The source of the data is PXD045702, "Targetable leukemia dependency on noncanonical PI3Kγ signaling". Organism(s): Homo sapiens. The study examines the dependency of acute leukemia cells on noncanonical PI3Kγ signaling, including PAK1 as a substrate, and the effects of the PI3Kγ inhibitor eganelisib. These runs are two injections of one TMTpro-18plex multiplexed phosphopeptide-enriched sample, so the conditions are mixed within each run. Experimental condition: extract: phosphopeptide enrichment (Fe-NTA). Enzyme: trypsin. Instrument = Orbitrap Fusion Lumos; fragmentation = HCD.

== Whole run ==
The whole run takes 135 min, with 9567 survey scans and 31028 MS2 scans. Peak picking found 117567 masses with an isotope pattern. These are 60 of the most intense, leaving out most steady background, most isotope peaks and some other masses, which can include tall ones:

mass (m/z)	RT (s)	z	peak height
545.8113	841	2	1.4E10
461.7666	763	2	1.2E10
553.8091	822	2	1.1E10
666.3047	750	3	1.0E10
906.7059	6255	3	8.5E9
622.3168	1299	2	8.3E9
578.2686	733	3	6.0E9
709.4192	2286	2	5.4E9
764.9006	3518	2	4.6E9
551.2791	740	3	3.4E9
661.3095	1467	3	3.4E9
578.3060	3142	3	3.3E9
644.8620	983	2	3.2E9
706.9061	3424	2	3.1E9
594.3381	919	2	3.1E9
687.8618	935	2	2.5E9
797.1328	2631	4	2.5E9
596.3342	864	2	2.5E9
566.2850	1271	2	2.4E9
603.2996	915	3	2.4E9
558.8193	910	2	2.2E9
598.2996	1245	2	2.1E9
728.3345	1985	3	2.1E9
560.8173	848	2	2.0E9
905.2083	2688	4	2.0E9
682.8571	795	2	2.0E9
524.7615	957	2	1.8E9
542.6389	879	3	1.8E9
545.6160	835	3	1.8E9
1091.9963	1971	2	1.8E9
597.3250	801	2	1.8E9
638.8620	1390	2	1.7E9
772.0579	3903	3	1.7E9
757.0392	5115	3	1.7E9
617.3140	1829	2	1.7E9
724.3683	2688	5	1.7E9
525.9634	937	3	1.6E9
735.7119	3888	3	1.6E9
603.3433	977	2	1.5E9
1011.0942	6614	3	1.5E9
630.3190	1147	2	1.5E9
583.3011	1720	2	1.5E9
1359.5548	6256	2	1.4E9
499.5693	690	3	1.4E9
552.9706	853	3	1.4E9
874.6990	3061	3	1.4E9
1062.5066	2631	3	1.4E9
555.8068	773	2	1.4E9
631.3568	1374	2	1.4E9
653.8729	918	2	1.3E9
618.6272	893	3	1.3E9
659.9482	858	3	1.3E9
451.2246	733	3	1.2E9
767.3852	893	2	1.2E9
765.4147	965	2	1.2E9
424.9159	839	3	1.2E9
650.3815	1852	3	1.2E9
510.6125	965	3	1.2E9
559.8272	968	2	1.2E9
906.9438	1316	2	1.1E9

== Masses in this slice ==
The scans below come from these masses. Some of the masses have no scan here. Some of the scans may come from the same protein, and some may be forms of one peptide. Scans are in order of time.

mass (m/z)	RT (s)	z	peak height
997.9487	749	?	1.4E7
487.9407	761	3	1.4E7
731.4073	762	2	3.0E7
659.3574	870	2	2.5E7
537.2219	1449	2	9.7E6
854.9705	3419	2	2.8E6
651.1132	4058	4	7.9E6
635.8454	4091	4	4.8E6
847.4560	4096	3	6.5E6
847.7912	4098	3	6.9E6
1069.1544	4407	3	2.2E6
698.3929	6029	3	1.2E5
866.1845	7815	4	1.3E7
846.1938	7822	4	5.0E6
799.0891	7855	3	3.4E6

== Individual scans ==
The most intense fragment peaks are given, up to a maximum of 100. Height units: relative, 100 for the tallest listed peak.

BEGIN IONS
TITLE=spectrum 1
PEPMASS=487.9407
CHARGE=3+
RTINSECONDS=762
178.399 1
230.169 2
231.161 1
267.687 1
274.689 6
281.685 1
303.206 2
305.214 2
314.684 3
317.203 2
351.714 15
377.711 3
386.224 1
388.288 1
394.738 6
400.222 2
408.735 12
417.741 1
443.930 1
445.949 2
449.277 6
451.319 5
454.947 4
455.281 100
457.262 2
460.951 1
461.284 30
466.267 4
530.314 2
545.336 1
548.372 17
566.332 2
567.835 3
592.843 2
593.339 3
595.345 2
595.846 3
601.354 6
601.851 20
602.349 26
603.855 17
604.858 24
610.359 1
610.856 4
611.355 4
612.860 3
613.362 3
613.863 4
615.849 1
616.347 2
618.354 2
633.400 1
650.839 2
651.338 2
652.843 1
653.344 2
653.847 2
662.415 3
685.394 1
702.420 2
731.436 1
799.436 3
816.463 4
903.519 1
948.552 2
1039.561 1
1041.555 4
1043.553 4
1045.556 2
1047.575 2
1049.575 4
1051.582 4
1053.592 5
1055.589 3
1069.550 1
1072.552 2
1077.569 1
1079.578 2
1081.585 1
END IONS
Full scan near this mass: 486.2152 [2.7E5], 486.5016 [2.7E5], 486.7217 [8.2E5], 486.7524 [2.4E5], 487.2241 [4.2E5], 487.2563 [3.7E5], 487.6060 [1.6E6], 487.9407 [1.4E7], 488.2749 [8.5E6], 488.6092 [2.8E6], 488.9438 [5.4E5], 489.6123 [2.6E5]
Top hit: (tmtpro)-RTAS(ph)NPK(tmtpro) (prob. 0.99)
From: Phosphatidylinositol 4-kinase beta (PI4KB, Q9UBF8)
Fragment matches: 451.319 [y(1) +K(tmtpro)]; 548.372 [y(2) +P]; 274.689 [y(2) 2+]; 662.415 [y(3) +N]; 231.161 [b(1) 2+ +(tmtpro)-R]; 281.685 [b(2) 2+ +T]; 633.400 [b(3) +A]; 317.203 [b(3) 2+]; 731.436 [y(4)-H3PO4]; 903.519 [y(6)-H3PO4]; 545.336 [b(2)-NH3]; 702.420 [b(4)-H3PO4]; 351.714 [b(4)-H3PO4 2+]; 816.463 [b(5)-H3PO4]; 408.735 [b(5)-H3PO4 2+]; 457.262 [b(6)-H3PO4 2+]; 455.281 [prec-H3PO4 3+]; 305.214 [tag ion]

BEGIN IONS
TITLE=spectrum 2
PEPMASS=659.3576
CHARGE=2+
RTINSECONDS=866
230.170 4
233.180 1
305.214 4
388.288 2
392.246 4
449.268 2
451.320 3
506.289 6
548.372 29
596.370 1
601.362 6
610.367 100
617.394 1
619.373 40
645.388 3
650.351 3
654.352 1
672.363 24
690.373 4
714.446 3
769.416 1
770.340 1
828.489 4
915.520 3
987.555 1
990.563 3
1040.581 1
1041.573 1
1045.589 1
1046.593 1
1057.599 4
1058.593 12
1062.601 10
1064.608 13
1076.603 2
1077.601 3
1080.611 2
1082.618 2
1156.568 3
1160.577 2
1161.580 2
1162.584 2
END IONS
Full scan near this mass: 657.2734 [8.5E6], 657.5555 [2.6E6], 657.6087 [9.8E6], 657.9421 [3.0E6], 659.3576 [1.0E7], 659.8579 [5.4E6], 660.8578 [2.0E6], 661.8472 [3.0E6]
Top hit: (tmtpro)-SGGPS(ph)PK(tmtpro) (prob. 0.99)
From: RNA binding motif protein, X-linked-like-1 (RBMXL1, Q96E39)
Fragment matches: 451.320 [y(1) +K(tmtpro)]; 548.372 [y(2) +P]; 392.246 [b(1) +(tmtpro)-S]; 449.268 [b(2) +G]; 506.289 [b(3) +G]; 770.340 [b(5) +PS(ph)]; 617.394 [y(3)-H3PO4]; 714.446 [y(4)-H3PO4]; 828.489 [y(6)-H3PO4]; 672.363 [b(5)-H3PO4]; 769.416 [b(6)-H3PO4]; 610.367 [prec-H3PO4 2+]; 650.351 [prec-H2O 2+]; 305.214 [tag ion]

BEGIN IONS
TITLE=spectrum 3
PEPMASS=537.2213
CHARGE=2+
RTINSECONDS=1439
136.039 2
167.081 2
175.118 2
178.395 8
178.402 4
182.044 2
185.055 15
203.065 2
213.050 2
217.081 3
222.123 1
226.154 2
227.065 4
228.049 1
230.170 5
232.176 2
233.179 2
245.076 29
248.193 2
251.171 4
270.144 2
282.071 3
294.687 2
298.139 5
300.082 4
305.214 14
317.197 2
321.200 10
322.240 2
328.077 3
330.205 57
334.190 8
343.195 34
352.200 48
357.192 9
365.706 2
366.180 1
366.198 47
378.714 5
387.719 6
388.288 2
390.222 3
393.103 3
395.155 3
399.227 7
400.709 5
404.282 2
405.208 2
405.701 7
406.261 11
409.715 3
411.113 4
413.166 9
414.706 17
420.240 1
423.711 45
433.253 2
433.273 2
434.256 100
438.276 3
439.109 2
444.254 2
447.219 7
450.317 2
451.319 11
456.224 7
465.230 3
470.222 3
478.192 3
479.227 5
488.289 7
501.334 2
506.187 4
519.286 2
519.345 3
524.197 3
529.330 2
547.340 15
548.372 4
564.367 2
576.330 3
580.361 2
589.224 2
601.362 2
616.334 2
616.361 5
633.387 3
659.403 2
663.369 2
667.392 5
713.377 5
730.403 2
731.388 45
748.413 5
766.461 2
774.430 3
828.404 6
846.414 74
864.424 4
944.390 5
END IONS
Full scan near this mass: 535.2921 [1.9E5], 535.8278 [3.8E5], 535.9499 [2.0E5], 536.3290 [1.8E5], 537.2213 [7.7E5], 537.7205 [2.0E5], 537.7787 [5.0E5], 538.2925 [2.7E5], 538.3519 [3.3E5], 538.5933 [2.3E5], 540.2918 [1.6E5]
Top hit: no peptide assigned

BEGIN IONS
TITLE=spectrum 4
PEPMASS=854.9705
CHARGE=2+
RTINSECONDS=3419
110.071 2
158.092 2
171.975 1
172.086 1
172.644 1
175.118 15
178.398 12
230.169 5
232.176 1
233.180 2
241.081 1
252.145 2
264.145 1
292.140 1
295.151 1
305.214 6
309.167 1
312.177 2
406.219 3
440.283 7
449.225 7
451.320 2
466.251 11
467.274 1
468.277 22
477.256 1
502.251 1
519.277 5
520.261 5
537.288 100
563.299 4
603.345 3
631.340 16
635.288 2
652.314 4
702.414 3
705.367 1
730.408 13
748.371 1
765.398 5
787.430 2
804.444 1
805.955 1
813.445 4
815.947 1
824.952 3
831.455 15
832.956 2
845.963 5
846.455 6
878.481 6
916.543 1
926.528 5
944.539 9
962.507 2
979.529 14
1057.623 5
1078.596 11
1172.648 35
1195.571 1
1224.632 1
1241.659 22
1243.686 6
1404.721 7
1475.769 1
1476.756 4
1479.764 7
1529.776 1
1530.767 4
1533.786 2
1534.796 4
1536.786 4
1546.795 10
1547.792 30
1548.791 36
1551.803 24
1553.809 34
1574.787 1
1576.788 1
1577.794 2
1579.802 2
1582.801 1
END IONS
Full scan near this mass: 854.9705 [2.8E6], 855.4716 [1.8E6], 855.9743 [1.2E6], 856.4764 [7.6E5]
Top hit: (tmtpro)-YYVTIIDAPGHR (prob. 0.99)
From: Elongation factor 1-alpha 1 (EEF1A1, P68104) (or a close relative)
Fragment matches: 175.118 [y(1) +R]; 312.177 [y(2) +H]; 466.251 [y(4) +PG]; 537.288 [y(5) +A]; 652.314 [y(6) +D]; 765.398 [y(7) +I]; 878.481 [y(8) +I]; 979.529 [y(9) +T]; 1078.596 [y(10) +V]; 1241.659 [y(11) +Y]; 468.277 [b(1) +(tmtpro)-Y]; 631.340 [b(2) +Y]; 730.408 [b(3) +V]; 831.455 [b(4) +T]; 944.539 [b(5) +I]; 1057.623 [b(6) +I]; 1172.648 [b(7) +D]; 1243.686 [b(8) +A]; 158.092 [y(1)-NH3]; 295.151 [y(2)-NH3]; 449.225 [y(4)-NH3]; 520.261 [y(5)-NH3]; 635.288 [y(6)-NH3]; 748.371 [y(7)-NH3]; 962.507 [y(9)-NH3]; 1224.632 [y(11)-NH3]; 813.445 [b(4)-H2O]; 926.528 [b(5)-H2O]; 440.283 [a(1)]; 603.345 [a(2)]; 702.414 [a(3)]; 916.543 [a(5)]; 845.963 [prec-H2O 2+]; 846.455 [prec-NH3 2+]; 292.140 [int(PGH)]; 110.071 [imm H]; 305.214 [tag ion]

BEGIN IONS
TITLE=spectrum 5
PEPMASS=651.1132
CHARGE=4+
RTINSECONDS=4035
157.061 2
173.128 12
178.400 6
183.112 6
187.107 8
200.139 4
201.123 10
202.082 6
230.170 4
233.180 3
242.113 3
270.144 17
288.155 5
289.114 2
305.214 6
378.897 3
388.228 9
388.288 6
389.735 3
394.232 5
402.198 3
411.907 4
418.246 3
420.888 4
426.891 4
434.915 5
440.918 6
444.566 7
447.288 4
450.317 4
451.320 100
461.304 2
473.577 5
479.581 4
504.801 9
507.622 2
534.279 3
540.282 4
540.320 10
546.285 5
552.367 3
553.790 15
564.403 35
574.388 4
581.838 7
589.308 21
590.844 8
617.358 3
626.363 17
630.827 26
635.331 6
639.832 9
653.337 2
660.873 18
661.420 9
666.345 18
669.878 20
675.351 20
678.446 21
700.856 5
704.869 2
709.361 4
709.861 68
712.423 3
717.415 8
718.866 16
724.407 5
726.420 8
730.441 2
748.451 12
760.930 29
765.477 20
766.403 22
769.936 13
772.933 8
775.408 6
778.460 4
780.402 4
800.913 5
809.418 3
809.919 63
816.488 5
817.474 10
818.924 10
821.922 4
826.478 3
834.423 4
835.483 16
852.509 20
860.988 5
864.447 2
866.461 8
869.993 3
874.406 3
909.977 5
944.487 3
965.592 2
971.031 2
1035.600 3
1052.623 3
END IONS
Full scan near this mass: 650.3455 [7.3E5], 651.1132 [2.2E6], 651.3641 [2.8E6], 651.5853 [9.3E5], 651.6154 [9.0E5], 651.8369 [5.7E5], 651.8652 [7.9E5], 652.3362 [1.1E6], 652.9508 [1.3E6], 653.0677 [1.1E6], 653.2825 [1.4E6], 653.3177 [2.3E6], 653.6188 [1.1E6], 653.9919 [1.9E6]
Top hit: (tmtpro)-S(ph)K(tmtpro)SDATASISLSSNLK(tmtpro) (prob. 0.80) / (tmtpro)-SK(tmtpro)S(ph)DATASISLSSNLK(tmtpro) (prob. 0.20)
Positional isomers that this scan does not fully resolve.
From: Phosphatidylinositol 4-kinase beta (PI4KB, Q9UBF8)
Fragment matches (top candidate): 451.320 [y(1) +K(tmtpro)]; 564.403 [y(2) +L]; 678.446 [y(3) +N]; 765.477 [y(4) +S]; 852.509 [y(5) +S]; 965.592 [y(6) +L]; 1052.623 [y(7) +S]; 553.790 [b(4) 2+]; 589.308 [b(5) 2+ +A]; 639.832 [b(6) 2+ +T]; 675.351 [b(7) 2+ +A]; 718.866 [b(8) 2+ +S]; 775.408 [b(9) 2+ +I]; 818.924 [b(10) 2+ +S]; 661.420 [y(3)-NH3]; 835.483 [y(5)-NH3]; 418.246 [y(5)-NH3 2+]; 1035.600 [y(7)-NH3]; 447.288 [b(3)-H3PO4 2+]; 504.801 [b(4)-H3PO4 2+]; 540.320 [b(5)-H3PO4 2+]; 590.844 [b(6)-H3PO4 2+]; 630.827 [b(6)-H2O 2+]; 626.363 [b(7)-H3PO4 2+]; 666.345 [b(7)-H2O 2+]; 669.878 [b(8)-H3PO4 2+]; 709.861 [b(8)-H2O 2+]; 726.420 [b(9)-H3PO4 2+]; 766.403 [b(9)-H2O 2+]; 769.936 [b(10)-H3PO4 2+]; 809.919 [b(10)-H2O 2+]; 826.478 [b(11)-H3PO4 2+]; 866.461 [b(11)-H2O 2+]; 869.993 [b(12)-H3PO4 2+]; 909.977 [b(12)-H2O 2+]; 173.128 [int(SI-CO)]; 183.112 [int(SI-H2O)]; 201.123 [int(SI)]; 202.082 [int(SN)]; 270.144 [int(SIS-H2O)]; 288.155 [int(SIS)]; 289.114 [int(SSN)]; 402.198 [int(LSSN)]; 305.214 [tag ion]

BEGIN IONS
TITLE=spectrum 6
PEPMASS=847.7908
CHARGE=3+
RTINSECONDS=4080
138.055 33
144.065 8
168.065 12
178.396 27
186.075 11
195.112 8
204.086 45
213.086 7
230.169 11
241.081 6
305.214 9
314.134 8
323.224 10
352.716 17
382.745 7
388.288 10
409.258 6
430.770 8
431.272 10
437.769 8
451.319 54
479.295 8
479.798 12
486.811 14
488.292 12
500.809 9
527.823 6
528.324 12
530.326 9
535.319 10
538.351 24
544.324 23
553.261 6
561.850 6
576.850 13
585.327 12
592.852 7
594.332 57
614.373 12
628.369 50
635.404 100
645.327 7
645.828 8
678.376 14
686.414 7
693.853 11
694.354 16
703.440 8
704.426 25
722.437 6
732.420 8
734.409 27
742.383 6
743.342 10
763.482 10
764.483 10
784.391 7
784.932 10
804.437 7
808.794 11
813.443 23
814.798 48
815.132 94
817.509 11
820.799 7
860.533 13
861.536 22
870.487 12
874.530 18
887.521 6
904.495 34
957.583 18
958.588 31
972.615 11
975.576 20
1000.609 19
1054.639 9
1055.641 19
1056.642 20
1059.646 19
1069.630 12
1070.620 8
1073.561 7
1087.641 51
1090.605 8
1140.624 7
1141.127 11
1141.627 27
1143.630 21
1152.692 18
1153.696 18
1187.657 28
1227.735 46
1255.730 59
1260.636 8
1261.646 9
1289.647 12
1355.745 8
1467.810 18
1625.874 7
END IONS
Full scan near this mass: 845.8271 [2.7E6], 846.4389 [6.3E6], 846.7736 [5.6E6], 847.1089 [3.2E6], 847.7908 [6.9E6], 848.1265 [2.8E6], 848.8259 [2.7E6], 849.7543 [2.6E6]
Top hit: (tmtpro)-RELPSLSPAPDTGLS(ph)PSK(tmtpro) as its M+1 isotope (prob. 0.99)
From: Phosphatidylinositol 4-kinase beta (PI4KB, Q9UBF8)
Fragment matches: 451.319 [y(1) +K(tmtpro)]; 538.351 [y(2) +S]; 635.404 [y(3) +P]; 1073.561 [y(7)]; 703.440 [b(3) +(tmtpro)-REL]; 887.521 [b(5) +PS]; 1000.609 [b(6) +L]; 500.809 [b(6) 2+]; 1087.641 [b(7) +S]; 544.324 [b(7) 2+]; 592.852 [b(8) 2+ +P]; 1255.730 [b(9) +A]; 628.369 [b(9) 2+]; 1467.810 [b(11) +PD]; 734.409 [b(11) 2+]; 784.932 [b(12) 2+ +T]; 1625.874 [b(13) +G]; 813.443 [b(13) 2+]; 704.426 [y(4)-H3PO4]; 784.391 [y(4)-H2O]; 352.716 [y(4)-H3PO4 2+]; 817.509 [y(5)-H3PO4]; 409.258 [y(5)-H3PO4 2+]; 874.530 [y(6)-H3PO4]; 437.769 [y(6)-H3PO4 2+]; 975.576 [y(7)-H3PO4]; 488.292 [y(7)-H3PO4 2+]; 1090.605 [y(8)-H3PO4]; 1187.657 [y(9)-H3PO4]; 594.332 [y(9)-H3PO4 2+]; 1355.745 [y(11)-H3PO4]; 678.376 [y(11)-H3PO4 2+]; 686.414 [b(3)-NH3]; 1069.630 [b(7)-H2O]; 1070.620 [b(7)-NH3]; 535.319 [b(7)-H2O 2+]; 804.437 [b(13)-H2O 2+]; 904.495 [b(15)-H3PO4 2+]; 972.615 [a(6)]; 1059.646 [a(7)]; 1227.735 [a(9)]; 814.798 [prec-H3PO4 3+]; 213.086 [int(PD)]; 314.134 [int(PDT)]; 305.214 [tag ion]; 815.132 [prec-H3PO4 3+ isotope]

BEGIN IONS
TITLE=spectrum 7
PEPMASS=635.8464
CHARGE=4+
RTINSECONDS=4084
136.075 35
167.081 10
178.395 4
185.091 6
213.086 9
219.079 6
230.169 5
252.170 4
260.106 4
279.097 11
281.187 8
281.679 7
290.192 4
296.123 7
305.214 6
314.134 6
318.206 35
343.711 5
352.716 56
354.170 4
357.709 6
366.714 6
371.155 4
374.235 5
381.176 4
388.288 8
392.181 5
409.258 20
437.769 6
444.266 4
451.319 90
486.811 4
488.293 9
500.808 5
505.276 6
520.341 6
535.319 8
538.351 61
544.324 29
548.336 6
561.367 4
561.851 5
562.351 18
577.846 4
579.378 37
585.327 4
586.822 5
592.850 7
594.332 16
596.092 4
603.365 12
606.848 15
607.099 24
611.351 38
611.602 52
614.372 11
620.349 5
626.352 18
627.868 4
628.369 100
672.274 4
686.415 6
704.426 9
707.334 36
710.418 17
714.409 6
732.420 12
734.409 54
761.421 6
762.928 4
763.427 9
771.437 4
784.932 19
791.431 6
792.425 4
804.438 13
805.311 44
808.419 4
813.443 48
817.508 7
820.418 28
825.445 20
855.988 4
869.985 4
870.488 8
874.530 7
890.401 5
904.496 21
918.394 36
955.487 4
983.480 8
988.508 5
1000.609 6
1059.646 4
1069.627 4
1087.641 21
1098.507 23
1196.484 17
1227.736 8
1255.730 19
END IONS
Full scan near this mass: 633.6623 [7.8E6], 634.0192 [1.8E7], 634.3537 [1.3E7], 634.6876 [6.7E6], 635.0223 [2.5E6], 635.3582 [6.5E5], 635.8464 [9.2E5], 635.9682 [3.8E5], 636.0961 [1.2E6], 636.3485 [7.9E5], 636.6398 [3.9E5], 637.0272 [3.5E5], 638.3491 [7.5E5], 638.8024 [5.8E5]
Top hit: (tmtpro)-RELPSLSPAPDTGLS(ph)PSK(tmtpro) (prob. 0.99)
From: Phosphatidylinositol 4-kinase beta (PI4KB, Q9UBF8)
Fragment matches: 451.319 [y(1) +K(tmtpro)]; 538.351 [y(2) +S]; 318.206 [y(3) 2+ +P]; 444.266 [b(5) 2+]; 1000.609 [b(6) +L]; 500.808 [b(6) 2+]; 1087.641 [b(7) +S]; 544.324 [b(7) 2+]; 592.850 [b(8) 2+ +P]; 1255.730 [b(9) +A]; 628.369 [b(9) 2+]; 734.409 [b(11) 2+ +PD]; 784.932 [b(12) 2+ +T]; 813.443 [b(13) 2+ +G]; 869.985 [b(14) 2+ +L]; 520.341 [y(2)-H2O]; 704.426 [y(4)-H3PO4]; 352.716 [y(4)-H3PO4 2+]; 817.508 [y(5)-H3PO4]; 409.258 [y(5)-H3PO4 2+]; 874.530 [y(6)-H3PO4]; 955.487 [y(6)-NH3]; 437.769 [y(6)-H3PO4 2+]; 488.293 [y(7)-H3PO4 2+]; 594.332 [y(9)-H3PO4 2+]; 686.415 [b(3)-NH3]; 343.711 [b(3)-NH3 2+]; 1069.627 [b(7)-H2O]; 535.319 [b(7)-H2O 2+]; 804.438 [b(13)-H2O 2+]; 904.496 [b(15)-H3PO4 2+]; 1059.646 [a(7)]; 1227.736 [a(9)]; 611.351 [prec-H3PO4 4+]; 167.081 [int(PS-H2O)]; 185.091 [int(PS)]; 213.086 [int(PD)]; 296.123 [int(PDT-H2O)]; 314.134 [int(PDT)]; 371.155 [int(PDTG)]; 381.176 [int(PAPD)]; 305.214 [tag ion]; 611.602 [prec-H3PO4 4+ isotope]; 870.488 [b(14) 2+ isotope]

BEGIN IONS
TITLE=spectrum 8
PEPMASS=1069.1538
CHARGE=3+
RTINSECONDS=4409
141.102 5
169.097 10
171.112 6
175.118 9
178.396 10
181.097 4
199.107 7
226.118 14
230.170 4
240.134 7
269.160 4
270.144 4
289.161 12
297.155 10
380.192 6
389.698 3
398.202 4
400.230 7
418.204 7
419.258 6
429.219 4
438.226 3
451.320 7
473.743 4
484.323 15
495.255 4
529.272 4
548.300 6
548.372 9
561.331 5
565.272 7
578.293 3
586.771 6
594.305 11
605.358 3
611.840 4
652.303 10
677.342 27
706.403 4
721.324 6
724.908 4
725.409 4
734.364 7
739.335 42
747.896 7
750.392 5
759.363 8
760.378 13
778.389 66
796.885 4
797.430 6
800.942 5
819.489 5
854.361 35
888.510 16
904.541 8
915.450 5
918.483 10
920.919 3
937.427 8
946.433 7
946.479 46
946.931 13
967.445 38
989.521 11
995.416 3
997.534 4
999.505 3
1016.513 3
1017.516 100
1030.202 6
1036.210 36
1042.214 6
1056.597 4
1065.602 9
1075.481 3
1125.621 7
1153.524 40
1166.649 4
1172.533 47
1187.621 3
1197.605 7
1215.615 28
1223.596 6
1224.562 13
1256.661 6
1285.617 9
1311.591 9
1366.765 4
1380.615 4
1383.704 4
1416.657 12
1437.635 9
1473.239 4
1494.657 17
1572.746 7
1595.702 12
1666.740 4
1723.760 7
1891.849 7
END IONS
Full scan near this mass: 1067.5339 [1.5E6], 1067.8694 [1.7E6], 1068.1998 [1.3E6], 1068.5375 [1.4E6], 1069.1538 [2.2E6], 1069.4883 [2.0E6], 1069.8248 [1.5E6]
Top hit: (tmtpro)-ATQTLS(ph)PAS(ph)PSQGVMLPC(cam)GVTEEPQR (prob. 0.85)
From: Bcl-2-modifying factor (BMF, Q96LC9)
Fragment matches: 175.118 [y(1) +R]; 400.230 [y(3) +PQ]; 529.272 [y(4) +E]; 759.363 [y(6) +TE]; 915.450 [y(8) +GV]; 1075.481 [y(9) +C(cam)]; 1172.533 [y(10) +P]; 586.771 [y(10) 2+]; 1285.617 [y(11) +L]; 1416.657 [y(12) +M]; 1572.746 [y(14) +GV]; 605.358 [b(3) +(tmtpro)-ATQ]; 706.403 [b(4) +T]; 819.489 [b(5) +L]; 888.510 [b(6)-H3PO4]; 1056.597 [b(8)-H3PO4]; 1223.596 [b(9)-H3PO4]

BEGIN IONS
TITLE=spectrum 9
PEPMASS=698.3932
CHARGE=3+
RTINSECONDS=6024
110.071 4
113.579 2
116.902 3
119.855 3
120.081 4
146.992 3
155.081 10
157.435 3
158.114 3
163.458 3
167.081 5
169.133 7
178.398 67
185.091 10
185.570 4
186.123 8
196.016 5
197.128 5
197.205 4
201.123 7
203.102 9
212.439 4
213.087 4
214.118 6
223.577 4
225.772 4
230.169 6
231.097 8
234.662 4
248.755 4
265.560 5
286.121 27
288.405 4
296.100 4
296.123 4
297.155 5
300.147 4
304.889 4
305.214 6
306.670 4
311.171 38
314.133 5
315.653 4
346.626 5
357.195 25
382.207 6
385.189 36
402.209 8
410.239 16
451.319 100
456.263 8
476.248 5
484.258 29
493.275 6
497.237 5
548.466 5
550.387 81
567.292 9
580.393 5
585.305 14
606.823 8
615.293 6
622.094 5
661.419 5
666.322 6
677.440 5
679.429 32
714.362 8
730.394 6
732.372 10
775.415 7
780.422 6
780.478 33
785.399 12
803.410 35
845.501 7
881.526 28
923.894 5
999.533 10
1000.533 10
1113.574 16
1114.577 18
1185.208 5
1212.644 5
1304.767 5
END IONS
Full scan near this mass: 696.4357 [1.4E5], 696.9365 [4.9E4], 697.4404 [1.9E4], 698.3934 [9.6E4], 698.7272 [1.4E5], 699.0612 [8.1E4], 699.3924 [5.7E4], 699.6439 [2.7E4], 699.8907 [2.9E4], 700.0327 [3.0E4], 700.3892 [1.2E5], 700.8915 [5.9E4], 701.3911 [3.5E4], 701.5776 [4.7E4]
Top hit: (tmtpro)-VT(ph)FAPVNVTTEVK(tmtpro) (prob. 0.90)
From: Elongation factor 1-alpha 1 (EEF1A1, P68104) (or a close relative)
Fragment matches: 451.319 [y(1) +K(tmtpro)]; 550.387 [y(2) +V]; 679.429 [y(3) +E]; 780.478 [y(4) +T]; 881.526 [y(5) +T]; 585.305 [b(2) +(tmtpro)-VT(ph)]; 732.372 [b(3) +F]; 803.410 [b(4) +A]; 999.533 [b(6) +PV]; 1113.574 [b(7) +N]; 1212.644 [b(8) +V]; 661.419 [y(3)-H2O]; 567.292 [b(2)-H2O]; 714.362 [b(3)-H2O]; 785.399 [b(4)-H2O]; 775.415 [a(4)]; 186.123 [int(VN-CO)]; 201.123 [int(VT)]; 203.102 [int(TT)]; 213.087 [int(TE-H2O)]; 214.118 [int(VN)]; 231.097 [int(TE)]; 311.171 [int(PVN)]; 120.081 [imm F]; 305.214 [tag ion]; 1000.533 [b(6) isotope]; 1114.577 [b(7) isotope]

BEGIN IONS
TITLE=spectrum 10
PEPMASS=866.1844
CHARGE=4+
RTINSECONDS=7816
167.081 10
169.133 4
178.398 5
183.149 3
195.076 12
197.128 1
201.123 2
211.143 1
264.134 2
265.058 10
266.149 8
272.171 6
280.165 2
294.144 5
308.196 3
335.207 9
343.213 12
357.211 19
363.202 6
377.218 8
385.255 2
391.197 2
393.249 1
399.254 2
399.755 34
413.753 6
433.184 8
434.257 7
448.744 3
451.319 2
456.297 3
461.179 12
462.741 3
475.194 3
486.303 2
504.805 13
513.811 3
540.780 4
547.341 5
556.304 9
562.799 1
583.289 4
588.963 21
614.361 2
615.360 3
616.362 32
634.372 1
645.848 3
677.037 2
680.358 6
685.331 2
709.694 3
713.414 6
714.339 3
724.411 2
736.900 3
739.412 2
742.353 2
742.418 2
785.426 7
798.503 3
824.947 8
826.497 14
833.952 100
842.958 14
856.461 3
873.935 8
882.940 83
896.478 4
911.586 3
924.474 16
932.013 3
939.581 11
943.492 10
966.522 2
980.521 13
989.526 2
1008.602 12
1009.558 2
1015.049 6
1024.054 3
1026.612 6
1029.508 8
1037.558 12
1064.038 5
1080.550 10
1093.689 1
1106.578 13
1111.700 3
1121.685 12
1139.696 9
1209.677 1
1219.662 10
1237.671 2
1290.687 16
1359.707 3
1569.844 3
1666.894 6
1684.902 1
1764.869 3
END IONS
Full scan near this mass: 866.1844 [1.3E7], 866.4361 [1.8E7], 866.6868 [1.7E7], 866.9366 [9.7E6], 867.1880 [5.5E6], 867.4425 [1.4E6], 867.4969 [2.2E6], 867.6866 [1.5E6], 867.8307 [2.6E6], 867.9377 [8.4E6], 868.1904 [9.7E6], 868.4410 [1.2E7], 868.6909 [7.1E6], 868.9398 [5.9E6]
Top hit: (tmtpro)-ELS(ph)PLISLPS(ph)PVPPLS(ph)PIHSNQQTLPR (prob. 0.98)
From: AF4/FMR2 family member 1 (AFF1, P51825)
Fragment matches: 272.171 [y(2) +PR]; 385.255 [y(3) +L]; 486.303 [y(4) +T]; 614.361 [y(5) +Q]; 742.418 [y(6) +Q]; 856.461 [y(7) +N]; 943.492 [y(8) +S]; 1080.550 [y(9) +H]; 540.780 [y(9) 2+]; 1290.687 [y(11) +PI]; 645.848 [y(11) 2+]; 1764.869 [y(15)]; 882.940 [y(15) 2+]; 588.963 [y(15) 3+]; 742.353 [y(19) 3+]; 434.257 [b(1) +(tmtpro)-E]; 547.341 [b(2) +L]; 714.339 [b(3) +S(ph)]; 924.474 [b(5) +PL]; 1037.558 [b(6) +I]; 1237.671 [b(8) +SL]; 724.411 [y(6)-H2O]; 363.202 [y(6)-NH3 2+]; 1359.707 [y(12)-H3PO4]; 680.358 [y(12)-H3PO4 2+]; 736.900 [y(13)-H3PO4 2+]; 1569.844 [y(14)-H3PO4]; 785.426 [y(14)-H3PO4 2+]; 1666.894 [y(15)-H3PO4]; 833.952 [y(15)-H3PO4 2+]; 873.935 [y(15)-H2O 2+]; 932.013 [y(17)-H3PO4 2+]; 1064.038 [y(19)-H3PO4 2+]; 616.362 [b(3)-H3PO4]; 713.414 [b(4)-H3PO4]; 826.497 [b(5)-H3PO4]; 939.581 [b(6)-H3PO4]; 1026.612 [b(7)-H3PO4]; 1106.578 [b(7)-H2O]; 1139.696 [b(8)-H3PO4]; 1219.662 [b(8)-H2O]; 896.478 [a(5)]; 1009.558 [a(6)]; 1209.677 [a(8)]; 169.133 [int(PV-CO)]; 183.149 [int(PL-CO)]; 197.128 [int(PV)]; 201.123 [int(IS)]; 211.143 [int(PL)]; 265.058 [int(S(ph)P)]; 308.196 [int(PPL)]; 461.179 [int(PS(ph)PV)]; 475.194 [int(LPS(ph)P)]; 685.331 [int(PPLS(ph)PI)]

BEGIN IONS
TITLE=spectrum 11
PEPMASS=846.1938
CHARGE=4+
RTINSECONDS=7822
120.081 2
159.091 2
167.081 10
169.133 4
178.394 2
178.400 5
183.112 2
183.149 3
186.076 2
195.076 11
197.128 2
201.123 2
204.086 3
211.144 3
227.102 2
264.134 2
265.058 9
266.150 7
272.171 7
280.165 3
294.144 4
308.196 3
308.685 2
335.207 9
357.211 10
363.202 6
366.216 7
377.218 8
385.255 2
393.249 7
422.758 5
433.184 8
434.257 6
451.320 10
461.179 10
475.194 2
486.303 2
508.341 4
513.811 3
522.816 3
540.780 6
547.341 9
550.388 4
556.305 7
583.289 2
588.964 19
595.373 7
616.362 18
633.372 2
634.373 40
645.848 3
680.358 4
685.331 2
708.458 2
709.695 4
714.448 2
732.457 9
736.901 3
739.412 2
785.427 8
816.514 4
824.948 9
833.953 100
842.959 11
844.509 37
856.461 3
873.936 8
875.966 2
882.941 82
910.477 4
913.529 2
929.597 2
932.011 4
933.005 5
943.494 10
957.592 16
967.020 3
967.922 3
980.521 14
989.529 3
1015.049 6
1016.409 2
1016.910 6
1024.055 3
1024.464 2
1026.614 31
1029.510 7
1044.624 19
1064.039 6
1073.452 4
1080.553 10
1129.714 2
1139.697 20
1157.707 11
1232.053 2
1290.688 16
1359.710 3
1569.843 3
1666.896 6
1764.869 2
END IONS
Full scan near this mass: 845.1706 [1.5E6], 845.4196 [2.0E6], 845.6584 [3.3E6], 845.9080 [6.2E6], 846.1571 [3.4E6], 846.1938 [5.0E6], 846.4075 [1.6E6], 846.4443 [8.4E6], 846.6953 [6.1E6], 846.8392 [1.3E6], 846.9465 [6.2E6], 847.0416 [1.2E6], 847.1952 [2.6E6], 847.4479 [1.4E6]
Against scan 10, the neutral mass is about 79.96 Da lighter. Recurring here: that scan's y(8), y(9), y(9) 2+, y(11), y(11) 2+, y(15), y(15) 2+ and y(15) 3+. Shifted by that mass: that scan's b(3) to 634.373, b(5) to 844.509, b(6) to 957.592, b(8) to 1157.707.
Top hit: (tmtpro)-ELSPLISLPS(ph)PVPPLS(ph)PIHSNQQTLPR (prob. 0.99)
From: AF4/FMR2 family member 1 (AFF1, P51825)
Fragment matches: 272.171 [y(2) +PR]; 385.255 [y(3) +L]; 486.303 [y(4) +T]; 856.461 [y(7) +NQQ]; 943.494 [y(8) +S]; 1080.553 [y(9) +H]; 540.780 [y(9) 2+]; 1290.688 [y(11) +PI]; 645.848 [y(11) 2+]; 1764.869 [y(15)]; 882.941 [y(15) 2+]; 588.964 [y(15) 3+]; 434.257 [b(1) +(tmtpro)-E]; 547.341 [b(2) +L]; 634.373 [b(3) +S]; 844.509 [b(5) +PL]; 957.592 [b(6) +I]; 1044.624 [b(7) +S]; 1157.707 [b(8) +L]; 363.202 [y(6)-NH3 2+]; 1359.710 [y(12)-H3PO4]; 680.358 [y(12)-H3PO4 2+]; 736.901 [y(13)-H3PO4 2+]; 1569.843 [y(14)-H3PO4]; 785.427 [y(14)-H3PO4 2+]; 1666.896 [y(15)-H3PO4]; 833.953 [y(15)-H3PO4 2+]; 873.936 [y(15)-H2O 2+]; 932.011 [y(17)-H3PO4 2+]; 1064.039 [y(19)-H3PO4 2+]; 616.362 [b(3)-H2O]; 1026.614 [b(7)-H2O]; 1139.697 [b(8)-H2O]; 816.514 [a(5)]; 929.597 [a(6)]; 1129.714 [a(8)]; 169.133 [int(PV-CO)]; 183.112 [int(LS-H2O)]; 183.149 [int(PL-CO)]; 197.128 [int(PV)]; 201.123 [int(LS)]; 211.144 [int(PL)]; 265.058 [int(PS(ph))]; 308.196 [int(PPL)]; 461.179 [int(PS(ph)PV)]; 475.194 [int(LPS(ph)P)]; 685.331 [int(PPLS(ph)PI)]

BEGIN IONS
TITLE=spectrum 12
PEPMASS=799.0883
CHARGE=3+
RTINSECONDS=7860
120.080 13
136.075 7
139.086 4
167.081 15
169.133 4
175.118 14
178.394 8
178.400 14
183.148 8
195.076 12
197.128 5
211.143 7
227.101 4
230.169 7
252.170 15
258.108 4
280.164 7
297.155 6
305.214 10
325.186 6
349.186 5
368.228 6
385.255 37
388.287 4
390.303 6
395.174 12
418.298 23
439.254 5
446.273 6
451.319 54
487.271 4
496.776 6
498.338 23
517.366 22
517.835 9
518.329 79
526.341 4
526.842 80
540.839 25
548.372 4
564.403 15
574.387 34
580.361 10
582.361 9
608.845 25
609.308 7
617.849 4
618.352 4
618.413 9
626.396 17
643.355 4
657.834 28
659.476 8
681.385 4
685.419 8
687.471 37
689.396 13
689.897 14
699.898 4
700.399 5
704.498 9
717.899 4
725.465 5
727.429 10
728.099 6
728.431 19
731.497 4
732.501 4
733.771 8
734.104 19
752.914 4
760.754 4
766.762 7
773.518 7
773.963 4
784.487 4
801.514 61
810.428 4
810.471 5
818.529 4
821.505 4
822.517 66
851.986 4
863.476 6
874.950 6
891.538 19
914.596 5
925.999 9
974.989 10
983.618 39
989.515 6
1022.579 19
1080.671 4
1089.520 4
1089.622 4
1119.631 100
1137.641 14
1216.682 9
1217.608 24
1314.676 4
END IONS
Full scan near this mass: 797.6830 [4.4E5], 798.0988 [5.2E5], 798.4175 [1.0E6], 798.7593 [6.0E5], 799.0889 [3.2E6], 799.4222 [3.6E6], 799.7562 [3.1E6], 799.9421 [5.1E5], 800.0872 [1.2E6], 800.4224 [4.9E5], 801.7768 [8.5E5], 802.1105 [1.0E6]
Top hit: (tmtpro)-LVGLNLS(ph)PPMS(ph)PVQLPLR (prob. 0.99)
From: Spindle and centriole-associated protein 1 (SPICE1, Q8N0Z3)
Fragment matches: 175.118 [y(1) +R]; 385.255 [y(3) +PL]; 498.338 [y(4) +L]; 626.396 [y(5) +Q]; 725.465 [y(6) +V]; 822.517 [y(7) +P]; 989.515 [y(8) +S(ph)]; 1217.608 [y(10) +PM]; 609.308 [y(10) 2+]; 657.834 [y(11) 2+ +P]; 418.298 [b(1) +(tmtpro)-L]; 517.366 [b(2) +V]; 574.387 [b(3) +G]; 687.471 [b(4) +L]; 801.514 [b(5) +N]; 914.596 [b(6) +L]; 368.228 [y(3)-NH3]; 891.538 [y(8)-H3PO4]; 446.273 [y(8)-H3PO4 2+]; 1022.579 [y(9)-H3PO4]; 1119.631 [y(10)-H3PO4]; 1216.682 [y(11)-H3PO4]; 608.845 [y(11)-H3PO4 2+]; 784.487 [b(5)-NH3]; 983.618 [b(7)-H3PO4]; 1080.671 [b(8)-H3PO4]; 390.303 [a(1)]; 659.476 [a(4)]; 773.518 [a(5)]; 169.133 [int(PV-CO)]; 183.148 [int(LP-CO)]; 197.128 [int(PV)]; 211.143 [int(LP)]; 325.186 [int(PVQ)]; 305.214 [tag ion]

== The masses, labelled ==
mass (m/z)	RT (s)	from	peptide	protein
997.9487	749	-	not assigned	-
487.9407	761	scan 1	(tmtpro)-RTAS(ph)NPK(tmtpro)	PI4KB
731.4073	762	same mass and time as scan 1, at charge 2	(tmtpro)-RTAS(ph)NPK(tmtpro)	PI4KB
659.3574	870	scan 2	(tmtpro)-SGGPS(ph)PK(tmtpro)	RBMXL1
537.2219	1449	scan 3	not assigned	-
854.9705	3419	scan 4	(tmtpro)-YYVTIIDAPGHR	EEF1A1 (or a close relative)
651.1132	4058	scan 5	(tmtpro)-S(ph)K(tmtpro)SDATASISLSSNLK(tmtpro) (site uncertain)	PI4KB
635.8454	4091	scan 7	(tmtpro)-RELPSLSPAPDTGLS(ph)PSK(tmtpro)	PI4KB
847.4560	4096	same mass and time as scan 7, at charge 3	(tmtpro)-RELPSLSPAPDTGLS(ph)PSK(tmtpro)	PI4KB
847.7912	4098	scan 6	(tmtpro)-RELPSLSPAPDTGLS(ph)PSK(tmtpro) as its M+1 isotope	PI4KB
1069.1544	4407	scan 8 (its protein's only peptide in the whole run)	(tmtpro)-ATQTLS(ph)PAS(ph)PSQGVMLPC(cam)GVTEEPQR	BMF (rests on one peptide)
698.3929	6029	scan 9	(tmtpro)-VT(ph)FAPVNVTTEVK(tmtpro)	EEF1A1 (or a close relative)
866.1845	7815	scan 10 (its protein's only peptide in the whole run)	(tmtpro)-ELS(ph)PLISLPS(ph)PVPPLS(ph)PIHSNQQTLPR	AFF1 (rests on one peptide)
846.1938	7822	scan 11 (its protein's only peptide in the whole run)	(tmtpro)-ELSPLISLPS(ph)PVPPLS(ph)PIHSNQQTLPR	AFF1 (rests on one peptide)
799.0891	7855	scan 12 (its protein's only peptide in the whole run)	(tmtpro)-LVGLNLS(ph)PPMS(ph)PVQLPLR	SPICE1 (rests on one peptide)

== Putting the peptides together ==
- Scans 1, 5, 6 and 7: 3 peptides of Phosphatidylinositol 4-kinase beta (PI4KB, Q9UBF8). These scans cover residues 252-269 and 275-297 of its 816 residues.
- Scans 4 and 9: 2 peptides of Elongation factor 1-alpha 1 (EEF1A1, P68104). These scans cover residues 85-96 and 278-290 of its 462 residues. Each could also come from a close relative.